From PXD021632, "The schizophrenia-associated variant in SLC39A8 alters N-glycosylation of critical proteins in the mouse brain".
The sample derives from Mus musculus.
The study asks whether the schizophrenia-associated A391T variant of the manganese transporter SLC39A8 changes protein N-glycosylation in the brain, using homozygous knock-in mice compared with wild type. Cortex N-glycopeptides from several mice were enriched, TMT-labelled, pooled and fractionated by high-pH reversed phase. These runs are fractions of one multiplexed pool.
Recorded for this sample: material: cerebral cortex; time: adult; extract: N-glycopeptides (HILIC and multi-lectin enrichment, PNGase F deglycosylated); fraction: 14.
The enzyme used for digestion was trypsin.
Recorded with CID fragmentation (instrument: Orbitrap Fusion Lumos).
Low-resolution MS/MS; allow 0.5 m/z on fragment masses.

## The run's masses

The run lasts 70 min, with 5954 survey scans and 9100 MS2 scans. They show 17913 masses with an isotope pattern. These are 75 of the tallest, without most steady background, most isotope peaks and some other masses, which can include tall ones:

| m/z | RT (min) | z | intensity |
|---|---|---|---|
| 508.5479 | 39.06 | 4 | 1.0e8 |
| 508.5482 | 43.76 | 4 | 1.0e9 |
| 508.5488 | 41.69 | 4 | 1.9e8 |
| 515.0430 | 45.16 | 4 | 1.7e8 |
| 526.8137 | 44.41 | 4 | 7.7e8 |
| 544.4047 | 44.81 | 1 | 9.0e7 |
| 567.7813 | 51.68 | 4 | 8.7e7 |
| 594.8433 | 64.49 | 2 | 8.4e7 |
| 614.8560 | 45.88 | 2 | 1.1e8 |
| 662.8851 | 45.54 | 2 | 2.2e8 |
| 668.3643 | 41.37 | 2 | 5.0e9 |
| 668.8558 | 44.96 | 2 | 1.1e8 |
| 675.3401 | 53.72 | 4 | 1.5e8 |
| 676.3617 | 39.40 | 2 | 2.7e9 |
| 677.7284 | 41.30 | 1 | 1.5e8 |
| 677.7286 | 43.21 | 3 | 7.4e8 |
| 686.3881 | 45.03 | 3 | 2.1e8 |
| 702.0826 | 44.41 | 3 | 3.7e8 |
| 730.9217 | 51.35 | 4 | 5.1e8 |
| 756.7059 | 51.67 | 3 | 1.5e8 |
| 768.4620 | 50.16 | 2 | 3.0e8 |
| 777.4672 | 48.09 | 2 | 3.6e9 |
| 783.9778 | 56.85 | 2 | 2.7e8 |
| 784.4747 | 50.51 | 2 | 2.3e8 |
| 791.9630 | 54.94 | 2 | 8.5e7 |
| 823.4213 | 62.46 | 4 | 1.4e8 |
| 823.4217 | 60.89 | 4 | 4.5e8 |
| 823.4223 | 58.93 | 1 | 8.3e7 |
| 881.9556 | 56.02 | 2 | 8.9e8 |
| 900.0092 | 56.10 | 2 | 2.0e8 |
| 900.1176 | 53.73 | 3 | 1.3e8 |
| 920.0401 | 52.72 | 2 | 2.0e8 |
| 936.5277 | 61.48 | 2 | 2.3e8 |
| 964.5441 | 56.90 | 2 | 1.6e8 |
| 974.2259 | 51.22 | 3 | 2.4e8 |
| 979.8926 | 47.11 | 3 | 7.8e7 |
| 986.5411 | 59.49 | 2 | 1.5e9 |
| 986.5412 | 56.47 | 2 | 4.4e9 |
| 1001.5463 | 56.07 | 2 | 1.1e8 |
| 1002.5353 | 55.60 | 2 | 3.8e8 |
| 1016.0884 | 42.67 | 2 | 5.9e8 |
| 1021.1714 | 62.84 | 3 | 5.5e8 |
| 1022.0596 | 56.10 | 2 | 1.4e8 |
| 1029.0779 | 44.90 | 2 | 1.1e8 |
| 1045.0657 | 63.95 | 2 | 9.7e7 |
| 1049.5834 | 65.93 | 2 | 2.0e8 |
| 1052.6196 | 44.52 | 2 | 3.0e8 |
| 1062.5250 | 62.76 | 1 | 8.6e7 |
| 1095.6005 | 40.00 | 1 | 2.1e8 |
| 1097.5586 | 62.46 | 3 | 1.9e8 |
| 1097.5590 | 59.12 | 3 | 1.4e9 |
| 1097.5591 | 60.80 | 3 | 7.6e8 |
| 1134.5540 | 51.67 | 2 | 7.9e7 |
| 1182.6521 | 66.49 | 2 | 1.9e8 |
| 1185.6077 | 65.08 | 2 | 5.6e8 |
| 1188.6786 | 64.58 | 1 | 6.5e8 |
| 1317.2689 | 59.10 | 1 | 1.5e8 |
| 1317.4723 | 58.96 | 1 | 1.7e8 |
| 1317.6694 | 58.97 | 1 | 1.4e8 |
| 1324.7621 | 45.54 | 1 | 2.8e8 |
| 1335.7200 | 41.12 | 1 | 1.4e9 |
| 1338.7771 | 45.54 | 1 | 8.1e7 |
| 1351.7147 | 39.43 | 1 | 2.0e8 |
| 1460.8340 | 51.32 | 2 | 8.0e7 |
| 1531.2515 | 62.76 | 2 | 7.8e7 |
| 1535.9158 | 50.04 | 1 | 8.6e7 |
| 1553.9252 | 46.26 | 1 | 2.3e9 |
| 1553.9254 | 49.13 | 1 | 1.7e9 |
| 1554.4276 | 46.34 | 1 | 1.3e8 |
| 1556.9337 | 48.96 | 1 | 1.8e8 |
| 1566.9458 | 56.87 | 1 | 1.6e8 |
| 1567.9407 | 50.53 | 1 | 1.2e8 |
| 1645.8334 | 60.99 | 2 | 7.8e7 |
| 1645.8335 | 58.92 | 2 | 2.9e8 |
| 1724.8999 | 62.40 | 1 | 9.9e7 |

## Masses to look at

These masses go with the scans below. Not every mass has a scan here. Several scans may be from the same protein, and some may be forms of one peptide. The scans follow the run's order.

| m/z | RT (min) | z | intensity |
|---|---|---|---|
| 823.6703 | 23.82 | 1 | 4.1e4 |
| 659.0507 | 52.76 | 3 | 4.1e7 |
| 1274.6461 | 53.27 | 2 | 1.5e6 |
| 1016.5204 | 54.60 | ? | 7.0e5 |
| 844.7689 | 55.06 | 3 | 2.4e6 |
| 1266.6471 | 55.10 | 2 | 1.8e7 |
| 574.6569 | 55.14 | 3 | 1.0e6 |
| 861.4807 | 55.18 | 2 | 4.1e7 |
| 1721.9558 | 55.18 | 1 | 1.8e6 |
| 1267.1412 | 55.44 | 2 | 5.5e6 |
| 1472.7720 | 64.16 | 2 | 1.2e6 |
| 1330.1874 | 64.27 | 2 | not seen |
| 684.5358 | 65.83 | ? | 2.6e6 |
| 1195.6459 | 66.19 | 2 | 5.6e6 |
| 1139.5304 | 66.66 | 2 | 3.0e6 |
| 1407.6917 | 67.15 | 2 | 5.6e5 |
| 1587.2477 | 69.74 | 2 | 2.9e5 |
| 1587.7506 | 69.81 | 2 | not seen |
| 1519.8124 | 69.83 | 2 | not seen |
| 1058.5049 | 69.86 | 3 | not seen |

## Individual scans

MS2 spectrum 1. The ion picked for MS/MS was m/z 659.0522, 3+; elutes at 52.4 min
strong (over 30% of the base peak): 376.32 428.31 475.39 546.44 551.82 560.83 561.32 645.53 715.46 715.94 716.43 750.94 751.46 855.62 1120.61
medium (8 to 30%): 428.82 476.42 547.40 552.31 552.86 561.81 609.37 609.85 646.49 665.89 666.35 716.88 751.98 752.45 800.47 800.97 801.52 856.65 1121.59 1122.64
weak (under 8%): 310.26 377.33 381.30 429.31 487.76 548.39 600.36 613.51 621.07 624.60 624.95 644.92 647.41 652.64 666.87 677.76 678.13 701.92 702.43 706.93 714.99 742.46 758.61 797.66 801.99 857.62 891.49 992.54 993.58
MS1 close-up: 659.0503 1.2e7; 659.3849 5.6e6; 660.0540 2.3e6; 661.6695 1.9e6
Candidate sequences:
1. [TMT6plex]-FHVN[Deamidated]YTQPLVAVK[TMT6plex], probability 85%
2. [TMT6plex]-FHVNYTQ[Deamidated]PLVAVK[TMT6plex], probability 5%
The doubt is over which residue is modified.
Protein: Sodium/potassium-transporting ATPase subunit beta-2 (Atp1b2, P14231)
Marked peaks, taking the likeliest candidate:
- 376.32: y1
- 475.39: y2
- 546.44: y3
- 645.53: y4
- 758.61: y5
- 855.62: y6
- 428.31: y6^2
- 624.60: y9^2
- 377.33: b1
- 613.51: b3
- 891.49: b5
- 992.54: b6
- 1120.61: b7
- 560.83: b7^2
- 609.37: b8^2
- 665.89: b9^2
- 715.46: b10^2
- 750.94: b11^2
- 487.76: b6-18^2
- 551.82: b7-18^2
- 600.36: b8-18^2
- 476.42: y2 M+1
- 547.40: y3 M+1
- 646.49: y4 M+1
- 856.65: y6 M+1
- 1121.59: b7 M+1

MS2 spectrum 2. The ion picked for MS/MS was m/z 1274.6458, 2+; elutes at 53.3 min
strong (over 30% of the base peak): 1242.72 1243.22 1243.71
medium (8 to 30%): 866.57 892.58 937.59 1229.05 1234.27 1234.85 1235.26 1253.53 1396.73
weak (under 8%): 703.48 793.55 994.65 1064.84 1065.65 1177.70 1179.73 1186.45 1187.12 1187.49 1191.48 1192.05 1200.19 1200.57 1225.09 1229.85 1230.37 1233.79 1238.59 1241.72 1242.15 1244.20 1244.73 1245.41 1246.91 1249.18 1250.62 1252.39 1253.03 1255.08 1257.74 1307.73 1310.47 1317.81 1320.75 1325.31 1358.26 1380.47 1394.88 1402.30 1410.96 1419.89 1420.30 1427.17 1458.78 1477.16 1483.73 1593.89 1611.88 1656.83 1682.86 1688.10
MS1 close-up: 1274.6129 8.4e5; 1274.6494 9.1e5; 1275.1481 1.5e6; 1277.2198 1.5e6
Candidate sequences:
1. [TMT6plex]-VINFYAGANQSM[Oxidation]N[Deamidated]VTC[Carbamidomethyl]VGK[TMT6plex], probability 90%
Protein: Sodium/potassium-transporting ATPase subunit beta-2 (Atp1b2, P14231)
Marked peaks:
- 793.55: y5
- 892.58: y6
- 1241.72: y9
- 1483.73: y11
- 1611.88: y13
- 1682.86: y14
- 703.48: b4
- 866.57: b5
- 937.59: b6
- 994.65: b7
- 1065.65: b8
- 1179.73: b9
- 1307.73: b10
- 1394.88: b11
- 1656.83: b13
- 1593.89: y13-18

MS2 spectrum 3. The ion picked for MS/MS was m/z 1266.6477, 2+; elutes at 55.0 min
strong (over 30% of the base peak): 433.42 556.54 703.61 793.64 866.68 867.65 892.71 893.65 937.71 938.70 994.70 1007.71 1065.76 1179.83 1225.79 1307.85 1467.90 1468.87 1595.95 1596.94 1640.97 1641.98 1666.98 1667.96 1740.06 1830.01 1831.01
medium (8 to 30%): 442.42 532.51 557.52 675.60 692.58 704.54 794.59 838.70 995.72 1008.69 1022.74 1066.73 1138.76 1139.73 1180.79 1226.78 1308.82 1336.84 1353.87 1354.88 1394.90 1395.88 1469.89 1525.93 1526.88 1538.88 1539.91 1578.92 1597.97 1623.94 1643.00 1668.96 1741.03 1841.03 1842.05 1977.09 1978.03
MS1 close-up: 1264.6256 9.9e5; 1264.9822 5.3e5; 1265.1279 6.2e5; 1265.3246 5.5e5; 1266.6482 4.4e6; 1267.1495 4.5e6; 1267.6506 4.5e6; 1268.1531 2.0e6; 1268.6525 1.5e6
Against scan 2, this peptide measures about 16.00 Da lighter. Shared peaks include scan 2's b6, b7, b8, b9, b10, b11, y5 and y6. Shifted by that mass: that scan's b13 to 1640.97, y9 to 1225.79, y11 to 1467.90, y13 to 1595.95, y14 to 1666.98.
Candidate sequences:
1. [TMT6plex]-VINFYAGANQSMN[Deamidated]VTC[Carbamidomethyl]VGK[TMT6plex], probability 99%
Protein: Sodium/potassium-transporting ATPase subunit beta-2 (Atp1b2, P14231)
Marked peaks:
- 433.42: y2
- 532.51: y3
- 692.58: y4
- 793.64: y5
- 892.71: y6
- 1007.71: y7
- 1138.76: y8
- 1225.79: y9
- 1353.87: y10
- 1467.90: y11
- 1538.88: y12
- 1595.95: y13
- 1666.98: y14
- 1830.01: y15
- 1977.09: y16
- 442.42: b2
- 556.54: b3
- 703.61: b4
- 866.68: b5
- 937.71: b6
- 994.70: b7
- 1065.76: b8
- 1179.83: b9
- 1307.85: b10
- 1394.90: b11
- 1525.93: b12
- 1640.97: b13
- 1740.06: b14
- 1841.03: b15
- 1336.84: y10-17
- 1578.92: y13-17
- 1623.94: b13-17
- 675.60: a4
- 838.70: a5
- 557.52: b3 M+1
- 704.54: b4 M+1
- 794.59: y5 M+1
- 867.65: b5 M+1
- 893.65: y6 M+1
- 938.70: b6 M+1
- 995.72: b7 M+1
- 1008.69: y7 M+1
- 1066.73: b8 M+1
- 1139.73: y8 M+1
- 1180.79: b9 M+1
- 1226.78: y9 M+1
- 1308.82: b10 M+1
- 1354.88: y10 M+1
- 1395.88: b11 M+1
- 1468.87: y11 M+1
- 1526.88: b12 M+1
- 1539.91: y12 M+1
- 1596.94: y13 M+1
- 1641.98: b13 M+1
- 1667.96: y14 M+1
- 1741.03: b14 M+1
- 1831.01: y15 M+1
- 1842.05: b15 M+1
- 1978.03: y16 M+1

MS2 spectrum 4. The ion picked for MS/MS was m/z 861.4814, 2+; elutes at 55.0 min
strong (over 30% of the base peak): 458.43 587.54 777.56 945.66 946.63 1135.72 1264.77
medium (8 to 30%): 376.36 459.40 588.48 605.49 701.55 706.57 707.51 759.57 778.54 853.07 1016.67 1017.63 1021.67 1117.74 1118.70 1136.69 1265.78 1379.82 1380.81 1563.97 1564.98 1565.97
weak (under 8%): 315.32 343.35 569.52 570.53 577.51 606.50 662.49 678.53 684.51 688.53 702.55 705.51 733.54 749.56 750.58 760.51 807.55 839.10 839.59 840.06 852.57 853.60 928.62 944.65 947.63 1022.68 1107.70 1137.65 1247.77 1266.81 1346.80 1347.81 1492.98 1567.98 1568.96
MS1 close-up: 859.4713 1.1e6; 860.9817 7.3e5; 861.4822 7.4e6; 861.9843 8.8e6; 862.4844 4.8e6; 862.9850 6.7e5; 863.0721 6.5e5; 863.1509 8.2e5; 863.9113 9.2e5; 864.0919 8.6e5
Candidate sequences:
1. [TMT6plex]-IN[Deamidated]FTAPFNPNK[TMT6plex], probability 99%
Protein: Metabotropic glutamate receptor 3 (Grm3, Q9QYS2)
Marked peaks:
- 376.36: y1
- 587.54: y3
- 701.55: y4
- 945.66: y6
- 1016.67: y7
- 1117.74: y8
- 1264.77: y9
- 1379.82: y10
- 343.35: b1
- 458.43: b2
- 605.49: b3
- 706.57: b4
- 777.56: b5
- 1021.67: b7
- 1135.72: b8
- 1346.80: b10
- 569.52: y3-18
- 684.51: y4-17
- 928.62: y6-17
- 1247.77: y9-17
- 688.53: b4-18
- 759.57: b5-18
- 315.32: a1
- 577.51: a3
- 678.53: a4
- 749.56: a5
- 1107.70: a8
- 852.57: prec-18^2
- 459.40: b2 M+1
- 606.50: b3 M+1
- 702.55: y4 M+1
- 707.51: b4 M+1
- 778.54: b5 M+1
- 946.63: y6 M+1
- 1017.63: y7 M+1
- 1022.68: b7 M+1
- 1136.69: b8 M+1
- 1265.78: y9 M+1
- 1347.81: b10 M+1
- 1380.81: y10 M+1

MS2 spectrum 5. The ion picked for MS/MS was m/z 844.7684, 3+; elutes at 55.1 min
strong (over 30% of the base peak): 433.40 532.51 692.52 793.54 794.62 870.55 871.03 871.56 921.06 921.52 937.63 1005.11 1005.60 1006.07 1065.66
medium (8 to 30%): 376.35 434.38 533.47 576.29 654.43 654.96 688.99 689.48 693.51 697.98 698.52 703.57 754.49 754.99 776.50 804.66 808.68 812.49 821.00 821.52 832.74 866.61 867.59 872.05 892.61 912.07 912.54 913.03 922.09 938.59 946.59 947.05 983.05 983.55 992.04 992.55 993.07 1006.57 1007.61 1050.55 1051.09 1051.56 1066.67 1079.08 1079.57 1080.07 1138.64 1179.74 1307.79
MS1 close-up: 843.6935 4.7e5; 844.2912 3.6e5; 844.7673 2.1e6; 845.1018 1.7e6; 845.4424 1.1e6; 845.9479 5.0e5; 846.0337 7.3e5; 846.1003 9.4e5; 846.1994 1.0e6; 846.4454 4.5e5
Same neutral mass as scan 3, in a different charge state and at about the same time. Recurring here: scan 3's b10, y2, y3, y4, y5, y6, y7 and y8.
Candidate sequences:
1. [TMT6plex]-VINFYAGANQSMN[Deamidated]VTC[Carbamidomethyl]VGK[TMT6plex], probability 90%
Protein: Sodium/potassium-transporting ATPase subunit beta-2 (Atp1b2, P14231)
Marked peaks:
- 376.35: y1
- 433.40: y2
- 532.51: y3
- 692.52: y4
- 793.54: y5
- 892.61: y6
- 1007.61: y7
- 1138.64: y8
- 703.57: b4
- 866.61: b5
- 937.63: b6
- 1065.66: b8
- 1179.74: b9
- 1307.79: b10
- 654.43: b10^2
- 697.98: b11^2
- 821.00: b13^2
- 870.55: b14^2
- 921.06: b15^2
- 1050.55: b17^2
- 1079.08: b18^2
- 776.50: y5-17
- 688.99: b11-18^2
- 754.49: b12-18^2
- 912.07: b15-18^2
- 992.04: b16-18^2
- 434.38: y2 M+1
- 533.47: y3 M+1
- 693.51: y4 M+1
- 794.62: y5 M+1
- 867.59: b5 M+1
- 938.59: b6 M+1
- 1066.67: b8 M+1

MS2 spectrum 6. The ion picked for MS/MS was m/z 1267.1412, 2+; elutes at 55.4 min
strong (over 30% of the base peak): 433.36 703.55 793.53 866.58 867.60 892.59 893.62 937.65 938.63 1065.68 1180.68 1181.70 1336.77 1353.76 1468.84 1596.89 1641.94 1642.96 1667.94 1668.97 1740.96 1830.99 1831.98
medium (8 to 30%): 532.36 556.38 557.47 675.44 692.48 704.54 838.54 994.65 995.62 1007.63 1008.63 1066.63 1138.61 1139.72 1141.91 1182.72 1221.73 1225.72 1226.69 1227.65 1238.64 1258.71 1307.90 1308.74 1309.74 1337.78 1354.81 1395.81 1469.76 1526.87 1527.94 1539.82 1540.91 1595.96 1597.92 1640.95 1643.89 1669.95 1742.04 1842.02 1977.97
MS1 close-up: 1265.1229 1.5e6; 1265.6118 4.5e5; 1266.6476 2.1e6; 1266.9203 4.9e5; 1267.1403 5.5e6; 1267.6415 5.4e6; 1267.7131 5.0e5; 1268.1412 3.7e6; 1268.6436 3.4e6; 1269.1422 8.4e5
Compared with scan 5, this peptide measures about 0.98 Da heavier. Shared peaks include that scan's b8, y2, y3, y4, y5, y6, y7 and y8.
Candidate sequences:
1. [TMT6plex]-VINFYAGAN[Deamidated]QSMN[Deamidated]VTC[Carbamidomethyl]VGK[TMT6plex], probability 98%
Protein: Sodium/potassium-transporting ATPase subunit beta-2 (Atp1b2, P14231)
Marked peaks:
- 433.36: y2
- 532.36: y3
- 692.48: y4
- 793.53: y5
- 892.59: y6
- 1007.63: y7
- 1138.61: y8
- 1225.72: y9
- 1353.76: y10
- 1468.84: y11
- 1539.82: y12
- 1596.89: y13
- 1667.94: y14
- 1830.99: y15
- 1977.97: y16
- 556.38: b3
- 703.55: b4
- 866.58: b5
- 937.65: b6
- 994.65: b7
- 1065.68: b8
- 1180.68: b9
- 1308.74: b10
- 1395.81: b11
- 1526.87: b12
- 1641.94: b13
- 1740.96: b14
- 1842.02: b15
- 1336.77: y10-17
- 838.54: a5
- 675.44: y4-17 or a4
- 704.54: b4 M+1
- 867.60: b5 M+1
- 893.62: y6 M+1
- 938.63: b6 M+1
- 1008.63: y7 M+1
- 1066.63: b8 M+1
- 1181.70: b9 M+1
- 1226.69: y9 M+1
- 1309.74: b10 M+1
- 1337.78: y10-17 M+1
- 1354.81: y10 M+1
- 1469.76: y11 M+1
- 1527.94: b12 M+1
- 1540.91: y12 M+1
- 1597.92: y13 M+1
- 1642.96: b13 M+1
- 1668.97: y14 M+1
- 1742.04: b14 M+1
- 1831.98: y15 M+1

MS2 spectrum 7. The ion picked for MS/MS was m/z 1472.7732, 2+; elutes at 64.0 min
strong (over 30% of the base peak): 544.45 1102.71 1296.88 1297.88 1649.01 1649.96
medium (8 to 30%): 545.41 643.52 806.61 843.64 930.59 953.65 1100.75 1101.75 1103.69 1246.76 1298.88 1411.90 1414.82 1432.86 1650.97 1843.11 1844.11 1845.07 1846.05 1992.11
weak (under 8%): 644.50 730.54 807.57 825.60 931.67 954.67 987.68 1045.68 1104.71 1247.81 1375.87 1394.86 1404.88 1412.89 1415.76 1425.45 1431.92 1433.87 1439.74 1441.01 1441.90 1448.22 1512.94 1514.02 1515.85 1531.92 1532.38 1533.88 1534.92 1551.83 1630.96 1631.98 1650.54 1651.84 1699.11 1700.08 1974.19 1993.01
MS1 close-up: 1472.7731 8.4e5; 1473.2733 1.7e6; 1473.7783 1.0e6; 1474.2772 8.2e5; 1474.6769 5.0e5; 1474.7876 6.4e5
Candidate sequences:
1. [TMT6plex]-IQATSLSGN[Deamidated]GSWTDPVFFYVPAK[TMT6plex], probability 98%
Protein: Insulin-like growth factor 1 receptor (Igf1r, Q60751)
Marked peaks:
- 544.45: y3
- 806.61: y5
- 953.65: y6
- 1100.75: y7
- 1296.88: y9
- 1411.90: y10
- 1512.94: y11
- 1699.11: y12
- 1843.11: y14
- 730.54: b5
- 843.64: b6
- 930.59: b7
- 987.68: b8
- 1102.71: b9
- 1246.76: b11
- 1432.86: b12
- 1533.88: b13
- 1649.01: b14
- 1845.07: b16
- 1992.11: b17
- 1394.86: y10-17
- 825.60: b6-18
- 1414.82: b12-18
- 1515.85: b13-18
- 1630.96: b14-18
- 1974.19: b17-18
- 1404.88: a12
- 643.52: b4 or y4
- 545.41: y3 M+1
- 807.57: y5 M+1
- 931.67: b7 M+1
- 954.67: y6 M+1
- 1101.75: y7 M+1
- 1103.69: b9 M+1
- 1247.81: b11 M+1
- 1297.88: y9 M+1
- 1412.89: y10 M+1
- 1433.87: b12 M+1
- 1514.02: y11 M+1
- 1534.92: b13 M+1
- 1649.96: b14 M+1
- 1700.08: y12 M+1
- 1844.11: y14 M+1
- 1846.05: b16 M+1
- 1993.01: b17 M+1

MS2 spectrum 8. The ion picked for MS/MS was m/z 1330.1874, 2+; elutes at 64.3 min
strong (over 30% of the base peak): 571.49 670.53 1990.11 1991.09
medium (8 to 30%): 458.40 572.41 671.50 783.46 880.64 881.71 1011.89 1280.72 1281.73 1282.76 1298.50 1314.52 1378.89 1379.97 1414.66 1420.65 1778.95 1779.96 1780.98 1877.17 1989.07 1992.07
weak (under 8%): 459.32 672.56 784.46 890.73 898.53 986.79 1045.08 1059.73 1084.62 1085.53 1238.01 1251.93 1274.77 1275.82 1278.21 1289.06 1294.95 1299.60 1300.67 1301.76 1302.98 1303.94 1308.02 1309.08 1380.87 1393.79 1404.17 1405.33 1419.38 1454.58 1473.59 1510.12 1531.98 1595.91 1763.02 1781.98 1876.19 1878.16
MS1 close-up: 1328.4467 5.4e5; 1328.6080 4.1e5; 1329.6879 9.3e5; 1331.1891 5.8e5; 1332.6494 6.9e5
Candidate sequences:
1. [TMT6plex]-VELVPLPSWQ[Deamidated]PVGEN[Deamidated]FTLSC[Carbamidomethyl]R, probability 60%
2. [TMT6plex]-VELVPLPSWQPVGEN[Deamidated]FTLSC[Carbamidomethyl]R via the M+1 peak, probability 15%
A deamidated peptide is hard to tell from a heavier isotope of the unmodified one.
Protein: Intercellular adhesion molecule 5 (Icam5, Q60625), if the peptide is right
Marked peaks, taking the likeliest candidate:
- 783.46: y6
- 898.53: y7
- 1084.62: y9
- 1280.72: y11
- 1595.91: y13
- 1779.96: y15
- 890.73: y15^2
- 1990.11: y17
- 1045.08: y18^2
- 458.40: b2
- 571.49: b3
- 670.53: b4
- 880.64: b6
- 1379.97: b10
- 1877.17: b15
- 1763.02: y15-17
- 459.32: b2 M+1
- 572.41: b3 M+1
- 671.50: b4 M+1
- 784.46: y6 M+1
- 881.71: b6 M+1
- 1380.87: b10 M+1
- 1780.98: y15 M+1
- 1878.16: b15 M+1
- 1991.09: y17 M+1

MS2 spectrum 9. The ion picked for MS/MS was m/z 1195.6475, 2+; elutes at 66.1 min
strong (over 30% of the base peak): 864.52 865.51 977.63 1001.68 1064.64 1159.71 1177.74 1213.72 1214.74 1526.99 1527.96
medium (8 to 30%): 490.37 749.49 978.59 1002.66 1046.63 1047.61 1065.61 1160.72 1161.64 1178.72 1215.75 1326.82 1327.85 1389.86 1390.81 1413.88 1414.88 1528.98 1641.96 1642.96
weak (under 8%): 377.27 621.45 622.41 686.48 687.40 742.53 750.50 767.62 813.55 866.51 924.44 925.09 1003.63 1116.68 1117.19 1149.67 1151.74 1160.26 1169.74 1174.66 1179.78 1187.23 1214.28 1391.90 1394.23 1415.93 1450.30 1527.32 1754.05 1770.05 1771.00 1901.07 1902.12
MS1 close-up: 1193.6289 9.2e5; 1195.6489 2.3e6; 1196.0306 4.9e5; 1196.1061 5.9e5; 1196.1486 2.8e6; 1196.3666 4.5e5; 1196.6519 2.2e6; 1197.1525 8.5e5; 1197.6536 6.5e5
Candidate sequences:
1. [TMT6plex]-FLMQN[Deamidated]LSLPN[Deamidated]STAQALLAAR, probability 98%
Protein: ATP-binding cassette sub-family A member 2 (Abca2, P41234)
Marked peaks:
- 742.53: y7
- 813.55: y8
- 1001.68: y10
- 1116.68: y11
- 1213.72: y12
- 1326.82: y13
- 1413.88: y14
- 1526.99: y15
- 1641.96: y16
- 1770.05: y17
- 1901.07: y18
- 377.27: b1
- 490.37: b2
- 621.45: b3
- 749.49: b4
- 864.52: b5
- 977.63: b6
- 1064.64: b7
- 1177.74: b8
- 1389.86: b10
- 1046.63: b7-18
- 1159.71: b8-18
- 1149.67: a8
- 622.41: b3 M+1
- 750.50: b4 M+1
- 865.51: b5 M+1
- 978.59: b6 M+1
- 1002.66: y10 M+1
- 1065.61: b7 M+1
- 1178.72: b8 M+1
- 1327.85: y13 M+1
- 1390.81: b10 M+1
- 1414.88: y14 M+1
- 1642.96: y16 M+1
- 1902.12: y18 M+1

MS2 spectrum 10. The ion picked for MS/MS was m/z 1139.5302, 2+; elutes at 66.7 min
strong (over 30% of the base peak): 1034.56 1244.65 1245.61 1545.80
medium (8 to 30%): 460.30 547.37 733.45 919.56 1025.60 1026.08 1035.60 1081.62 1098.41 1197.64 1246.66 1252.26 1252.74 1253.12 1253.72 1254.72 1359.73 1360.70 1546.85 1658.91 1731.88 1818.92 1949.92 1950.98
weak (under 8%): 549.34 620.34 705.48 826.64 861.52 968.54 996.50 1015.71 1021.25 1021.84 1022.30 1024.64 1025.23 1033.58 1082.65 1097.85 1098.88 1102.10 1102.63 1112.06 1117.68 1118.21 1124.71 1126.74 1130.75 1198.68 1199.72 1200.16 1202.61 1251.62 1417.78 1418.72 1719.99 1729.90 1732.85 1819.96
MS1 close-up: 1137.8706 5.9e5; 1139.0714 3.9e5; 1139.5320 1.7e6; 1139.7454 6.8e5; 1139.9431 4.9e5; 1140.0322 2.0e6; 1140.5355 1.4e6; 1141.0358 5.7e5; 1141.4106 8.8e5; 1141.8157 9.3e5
Candidate sequences:
1. [TMT6plex]-VMSWWDYGYQIAGMAN[Deamidated]R, probability 90%
Protein: Dolichyl-diphosphooligosaccharide--protein glycosyltransferase subunit STT3B (Stt3b, Q3TDQ1)
Marked peaks:
- 549.34: y5
- 620.34: y6
- 861.52: y8
- 1024.64: y9
- 1081.62: y10
- 1244.65: y11
- 1359.73: y12
- 1545.80: y13
- 1731.88: y14
- 1818.92: y15
- 1949.92: y16
- 460.30: b2
- 547.37: b3
- 919.56: b5
- 1034.56: b6
- 1197.64: b7
- 1254.72: b8
- 1417.78: b9
- 1658.91: b11
- 1729.90: b12
- 705.48: a4
- 733.45: y7 or b4
- 1130.75: prec-18^2
- 1035.60: b6 M+1
- 1082.65: y10 M+1
- 1198.68: b7 M+1
- 1245.61: y11 M+1
- 1360.70: y12 M+1
- 1418.72: b9 M+1
- 1546.85: y13 M+1
- 1732.85: y14 M+1
- 1819.96: y15 M+1
- 1950.98: y16 M+1

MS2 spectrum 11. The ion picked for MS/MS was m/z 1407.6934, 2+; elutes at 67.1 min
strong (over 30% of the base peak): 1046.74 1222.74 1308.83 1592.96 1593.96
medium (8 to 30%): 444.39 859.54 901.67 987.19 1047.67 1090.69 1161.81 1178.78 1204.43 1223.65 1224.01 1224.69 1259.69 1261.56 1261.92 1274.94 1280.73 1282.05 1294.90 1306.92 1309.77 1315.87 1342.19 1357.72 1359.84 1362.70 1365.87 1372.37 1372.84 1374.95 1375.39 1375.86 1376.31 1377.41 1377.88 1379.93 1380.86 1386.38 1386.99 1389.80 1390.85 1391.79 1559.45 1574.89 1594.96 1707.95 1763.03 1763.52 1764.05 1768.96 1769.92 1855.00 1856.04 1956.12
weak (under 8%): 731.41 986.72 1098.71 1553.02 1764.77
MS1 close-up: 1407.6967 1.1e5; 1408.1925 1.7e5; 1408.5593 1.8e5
Candidate sequences:
1. [TMT6plex]-VDWTQTFN[Deamidated]GTC[Carbamidomethyl]LN[Deamidated]FSGLGLSLPR, probability 90%
Protein: Leucine-rich repeat-containing protein 25 (Lrrc25, Q8K1T1)
Marked peaks:
- 1046.74: y10
- 1161.81: y11
- 1274.94: y12
- 1592.96: y15
- 1707.95: y16
- 1855.00: y17
- 1956.12: y18
- 444.39: b2
- 731.41: b4
- 859.54: b5
- 1222.74: b8
- 1380.86: b10
- 1768.96: b13
- 1574.89: y15-18
- 1090.69: b7-17
- 1362.70: b10-18
- 1047.67: y10 M+1
- 1223.65: b8 M+1
- 1593.96: y15 M+1
- 1769.92: b13 M+1
- 1856.04: y17 M+1

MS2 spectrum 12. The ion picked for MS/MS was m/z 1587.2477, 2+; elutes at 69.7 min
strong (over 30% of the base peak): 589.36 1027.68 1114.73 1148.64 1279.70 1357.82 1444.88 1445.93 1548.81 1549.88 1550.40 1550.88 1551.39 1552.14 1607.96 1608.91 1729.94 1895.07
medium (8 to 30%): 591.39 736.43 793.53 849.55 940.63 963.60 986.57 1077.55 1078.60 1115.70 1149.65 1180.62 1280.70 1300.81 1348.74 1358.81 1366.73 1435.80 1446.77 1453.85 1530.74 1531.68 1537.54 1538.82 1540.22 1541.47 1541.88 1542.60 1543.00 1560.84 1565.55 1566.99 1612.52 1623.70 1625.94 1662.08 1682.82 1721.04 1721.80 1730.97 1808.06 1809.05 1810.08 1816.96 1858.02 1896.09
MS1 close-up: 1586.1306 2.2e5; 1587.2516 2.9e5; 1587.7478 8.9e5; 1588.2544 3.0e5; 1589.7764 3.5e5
Candidate sequences:
1. [TMT6plex]-EDDFLNNAMSSLYSGWSSFTTGASK[TMT6plex], probability 99%
Protein: ADP-ribosylation factor GTPase-activating protein 1 (Arfgap1, Q9EPJ9)
Marked peaks:
- 591.39: y4
- 793.53: y6
- 940.63: y7
- 1027.68: y8
- 1114.73: y9
- 1300.81: y10
- 1357.82: y11
- 1444.88: y12
- 1607.96: y13
- 1721.04: y14
- 1808.06: y15
- 1895.07: y16
- 589.36: b3
- 736.43: b4
- 849.55: b5
- 963.60: b6
- 1077.55: b7
- 1148.64: b8
- 1279.70: b9
- 1366.73: b10
- 1453.85: b11
- 1566.99: b12
- 1729.94: b13
- 1816.96: b14
- 1348.74: b10-18
- 1435.80: b11-18
- 1548.81: b12-18
- 1549.88: b12-17
- 1538.82: a12
- 1078.60: b7 M+1
- 1115.70: y9 M+1
- 1149.65: b8 M+1
- 1280.70: b9 M+1
- 1358.81: y11 M+1
- 1445.93: y12 M+1
- 1608.91: y13 M+1
- 1730.97: b13 M+1
- 1809.05: y15 M+1
- 1896.09: y16 M+1

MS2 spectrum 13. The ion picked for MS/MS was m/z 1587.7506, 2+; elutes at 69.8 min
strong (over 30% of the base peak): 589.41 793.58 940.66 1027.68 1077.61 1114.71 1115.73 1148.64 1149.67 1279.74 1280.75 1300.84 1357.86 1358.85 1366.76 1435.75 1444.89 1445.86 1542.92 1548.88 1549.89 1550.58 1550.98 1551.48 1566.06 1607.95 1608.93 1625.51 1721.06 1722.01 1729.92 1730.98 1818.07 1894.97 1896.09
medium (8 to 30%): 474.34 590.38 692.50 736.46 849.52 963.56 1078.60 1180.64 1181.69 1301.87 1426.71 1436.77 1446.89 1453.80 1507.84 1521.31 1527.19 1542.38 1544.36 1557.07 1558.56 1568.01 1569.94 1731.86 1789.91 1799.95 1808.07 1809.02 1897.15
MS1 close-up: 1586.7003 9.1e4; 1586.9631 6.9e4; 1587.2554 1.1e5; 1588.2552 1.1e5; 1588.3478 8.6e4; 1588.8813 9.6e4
Candidate sequences:
1. [TMT6plex]-EDDFLNNAMSSLYSGWSSFTTGASK[TMT6plex] via the M+1 peak, probability 65%
2. [TMT6plex]-EDDFLNN[Deamidated]AMSSLYSGWSSFTTGASK[TMT6plex], probability 30%
A deamidated peptide is hard to tell from a heavier isotope of the unmodified one.
Protein: ADP-ribosylation factor GTPase-activating protein 1 (Arfgap1, Q9EPJ9)
Marked peaks, taking the likeliest candidate:
- 692.50: y5
- 793.58: y6
- 940.66: y7
- 1027.68: y8
- 1114.71: y9
- 1300.84: y10
- 1357.86: y11
- 1444.89: y12
- 1607.95: y13
- 1721.06: y14
- 1808.07: y15
- 1894.97: y16
- 474.34: b2
- 589.41: b3
- 736.46: b4
- 849.52: b5
- 963.56: b6
- 1077.61: b7
- 1148.64: b8
- 1279.74: b9
- 1366.76: b10
- 1453.80: b11
- 1729.92: b13
- 1435.75: b11-18
- 1548.88: b12-18
- 1799.95: b14-17
- 590.38: b3 M+1
- 1078.60: b7 M+1
- 1115.73: y9 M+1
- 1149.67: b8 M+1
- 1280.75: b9 M+1
- 1301.87: y10 M+1
- 1358.85: y11 M+1
- 1445.86: y12 M+1
- 1608.93: y13 M+1
- 1722.01: y14 M+1
- 1730.98: b13 M+1
- 1809.02: y15 M+1

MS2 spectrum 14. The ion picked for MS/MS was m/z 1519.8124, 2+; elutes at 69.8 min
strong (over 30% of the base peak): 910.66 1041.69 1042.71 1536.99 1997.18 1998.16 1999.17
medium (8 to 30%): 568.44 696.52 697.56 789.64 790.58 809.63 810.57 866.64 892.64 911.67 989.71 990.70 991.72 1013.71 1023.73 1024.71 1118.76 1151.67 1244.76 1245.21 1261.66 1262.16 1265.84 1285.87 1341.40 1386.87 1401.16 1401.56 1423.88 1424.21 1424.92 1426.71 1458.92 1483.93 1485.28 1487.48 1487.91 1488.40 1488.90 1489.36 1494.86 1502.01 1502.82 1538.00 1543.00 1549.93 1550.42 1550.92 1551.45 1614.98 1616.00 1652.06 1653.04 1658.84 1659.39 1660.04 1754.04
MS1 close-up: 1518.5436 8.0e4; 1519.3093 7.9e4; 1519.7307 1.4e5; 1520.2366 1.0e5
Candidate sequences: none found

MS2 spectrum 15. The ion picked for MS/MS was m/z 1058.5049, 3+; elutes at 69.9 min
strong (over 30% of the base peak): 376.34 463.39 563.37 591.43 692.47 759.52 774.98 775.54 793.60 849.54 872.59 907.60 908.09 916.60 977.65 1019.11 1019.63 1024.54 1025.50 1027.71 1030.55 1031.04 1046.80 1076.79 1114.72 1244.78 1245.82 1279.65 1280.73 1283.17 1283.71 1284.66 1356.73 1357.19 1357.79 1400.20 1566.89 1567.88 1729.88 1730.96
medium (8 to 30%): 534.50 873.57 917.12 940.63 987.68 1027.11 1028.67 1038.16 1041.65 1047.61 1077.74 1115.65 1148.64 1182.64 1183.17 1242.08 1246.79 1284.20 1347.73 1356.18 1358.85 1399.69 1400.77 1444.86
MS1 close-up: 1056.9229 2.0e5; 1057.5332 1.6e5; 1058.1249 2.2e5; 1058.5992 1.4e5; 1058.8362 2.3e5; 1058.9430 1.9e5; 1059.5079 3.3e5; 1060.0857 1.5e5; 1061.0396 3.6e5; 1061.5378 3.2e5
The same neutral mass as scan 12, in a different charge state and at about the same time. The peaks in common include scan 12's b13, y4, y6, y7, y8, y9, y11 and y12.
Candidate sequences:
1. [TMT6plex]-EDDFLNNAMSSLYSGWSSFTTGASK[TMT6plex], probability 99%
Protein: ADP-ribosylation factor GTPase-activating protein 1 (Arfgap1, Q9EPJ9)
Marked peaks:
- 376.34: y1
- 463.39: y2
- 534.50: y3
- 591.43: y4
- 692.47: y5
- 793.60: y6
- 940.63: y7
- 1027.71: y8
- 1114.72: y9
- 1357.79: y11
- 1444.86: y12
- 849.54: b5
- 1148.64: b8
- 1279.65: b9
- 1566.89: b12
- 1729.88: b13
- 1030.55: b16^2
- 1356.18: b23^2
- 774.98: b12-18^2
- 1283.17: b21-18^2
- 1028.67: y8 M+1
- 1115.65: y9 M+1
- 1280.73: b9 M+1
- 1358.85: y11 M+1
- 1567.88: b12 M+1
- 1730.96: b13 M+1

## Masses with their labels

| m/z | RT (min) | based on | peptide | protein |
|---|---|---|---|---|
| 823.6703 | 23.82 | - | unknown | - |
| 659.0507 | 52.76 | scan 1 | [TMT6plex]-FHVN[Deamidated]YTQPLVAVK[TMT6plex] (site uncertain) | Atp1b2 |
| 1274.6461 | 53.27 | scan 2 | [TMT6plex]-VINFYAGANQSM[Oxidation]N[Deamidated]VTC[Carbamidomethyl]VGK[TMT6plex] | Atp1b2 |
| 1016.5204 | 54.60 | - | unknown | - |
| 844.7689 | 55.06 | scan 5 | [TMT6plex]-VINFYAGANQSMN[Deamidated]VTC[Carbamidomethyl]VGK[TMT6plex] | Atp1b2 |
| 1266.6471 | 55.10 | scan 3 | [TMT6plex]-VINFYAGANQSMN[Deamidated]VTC[Carbamidomethyl]VGK[TMT6plex] | Atp1b2 |
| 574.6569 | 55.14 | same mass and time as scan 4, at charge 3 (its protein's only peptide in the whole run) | [TMT6plex]-IN[Deamidated]FTAPFNPNK[TMT6plex] | Grm3 (rests on one peptide) |
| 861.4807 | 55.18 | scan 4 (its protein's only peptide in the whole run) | [TMT6plex]-IN[Deamidated]FTAPFNPNK[TMT6plex] | Grm3 (rests on one peptide) |
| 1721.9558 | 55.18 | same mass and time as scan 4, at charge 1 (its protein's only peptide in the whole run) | [TMT6plex]-IN[Deamidated]FTAPFNPNK[TMT6plex] | Grm3 (rests on one peptide) |
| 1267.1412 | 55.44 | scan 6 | [TMT6plex]-VINFYAGAN[Deamidated]QSMN[Deamidated]VTC[Carbamidomethyl]VGK[TMT6plex] | Atp1b2 |
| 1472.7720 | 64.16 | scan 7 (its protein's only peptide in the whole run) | [TMT6plex]-IQATSLSGN[Deamidated]GSWTDPVFFYVPAK[TMT6plex] | Igf1r (rests on one peptide) |
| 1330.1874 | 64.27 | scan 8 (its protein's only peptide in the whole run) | [TMT6plex]-VELVPLPSWQ[Deamidated]PVGEN[Deamidated]FTLSC[Carbamidomethyl]R (uncertain) | Icam5, if the peptide is right (rests on one peptide) |
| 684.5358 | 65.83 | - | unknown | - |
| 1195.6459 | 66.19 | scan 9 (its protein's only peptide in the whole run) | [TMT6plex]-FLMQN[Deamidated]LSLPN[Deamidated]STAQALLAAR | Abca2 (rests on one peptide) |
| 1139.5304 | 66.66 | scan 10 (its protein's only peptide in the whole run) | [TMT6plex]-VMSWWDYGYQIAGMAN[Deamidated]R | Stt3b (rests on one peptide) |
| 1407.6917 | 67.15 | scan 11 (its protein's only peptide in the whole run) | [TMT6plex]-VDWTQTFN[Deamidated]GTC[Carbamidomethyl]LN[Deamidated]FSGLGLSLPR | Lrrc25 (rests on one peptide) |
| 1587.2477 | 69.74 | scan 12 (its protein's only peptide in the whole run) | [TMT6plex]-EDDFLNNAMSSLYSGWSSFTTGASK[TMT6plex] | Arfgap1 (rests on one peptide) |
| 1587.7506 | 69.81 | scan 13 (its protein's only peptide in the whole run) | [TMT6plex]-EDDFLNNAMSSLYSGWSSFTTGASK[TMT6plex] via the M+1 peak (uncertain) | Arfgap1 (rests on one peptide) |
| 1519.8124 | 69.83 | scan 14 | unknown | - |
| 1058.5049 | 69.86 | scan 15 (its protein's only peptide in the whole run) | [TMT6plex]-EDDFLNNAMSSLYSGWSSFTTGASK[TMT6plex] | Arfgap1 (rests on one peptide) |

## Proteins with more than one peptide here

- Scans 1, 2, 3, 5 and 6: 2 peptides of Sodium/potassium-transporting ATPase subunit beta-2 (Atp1b2, P14231). These scans cover residues 185-203 and 235-247 of its 290 residues.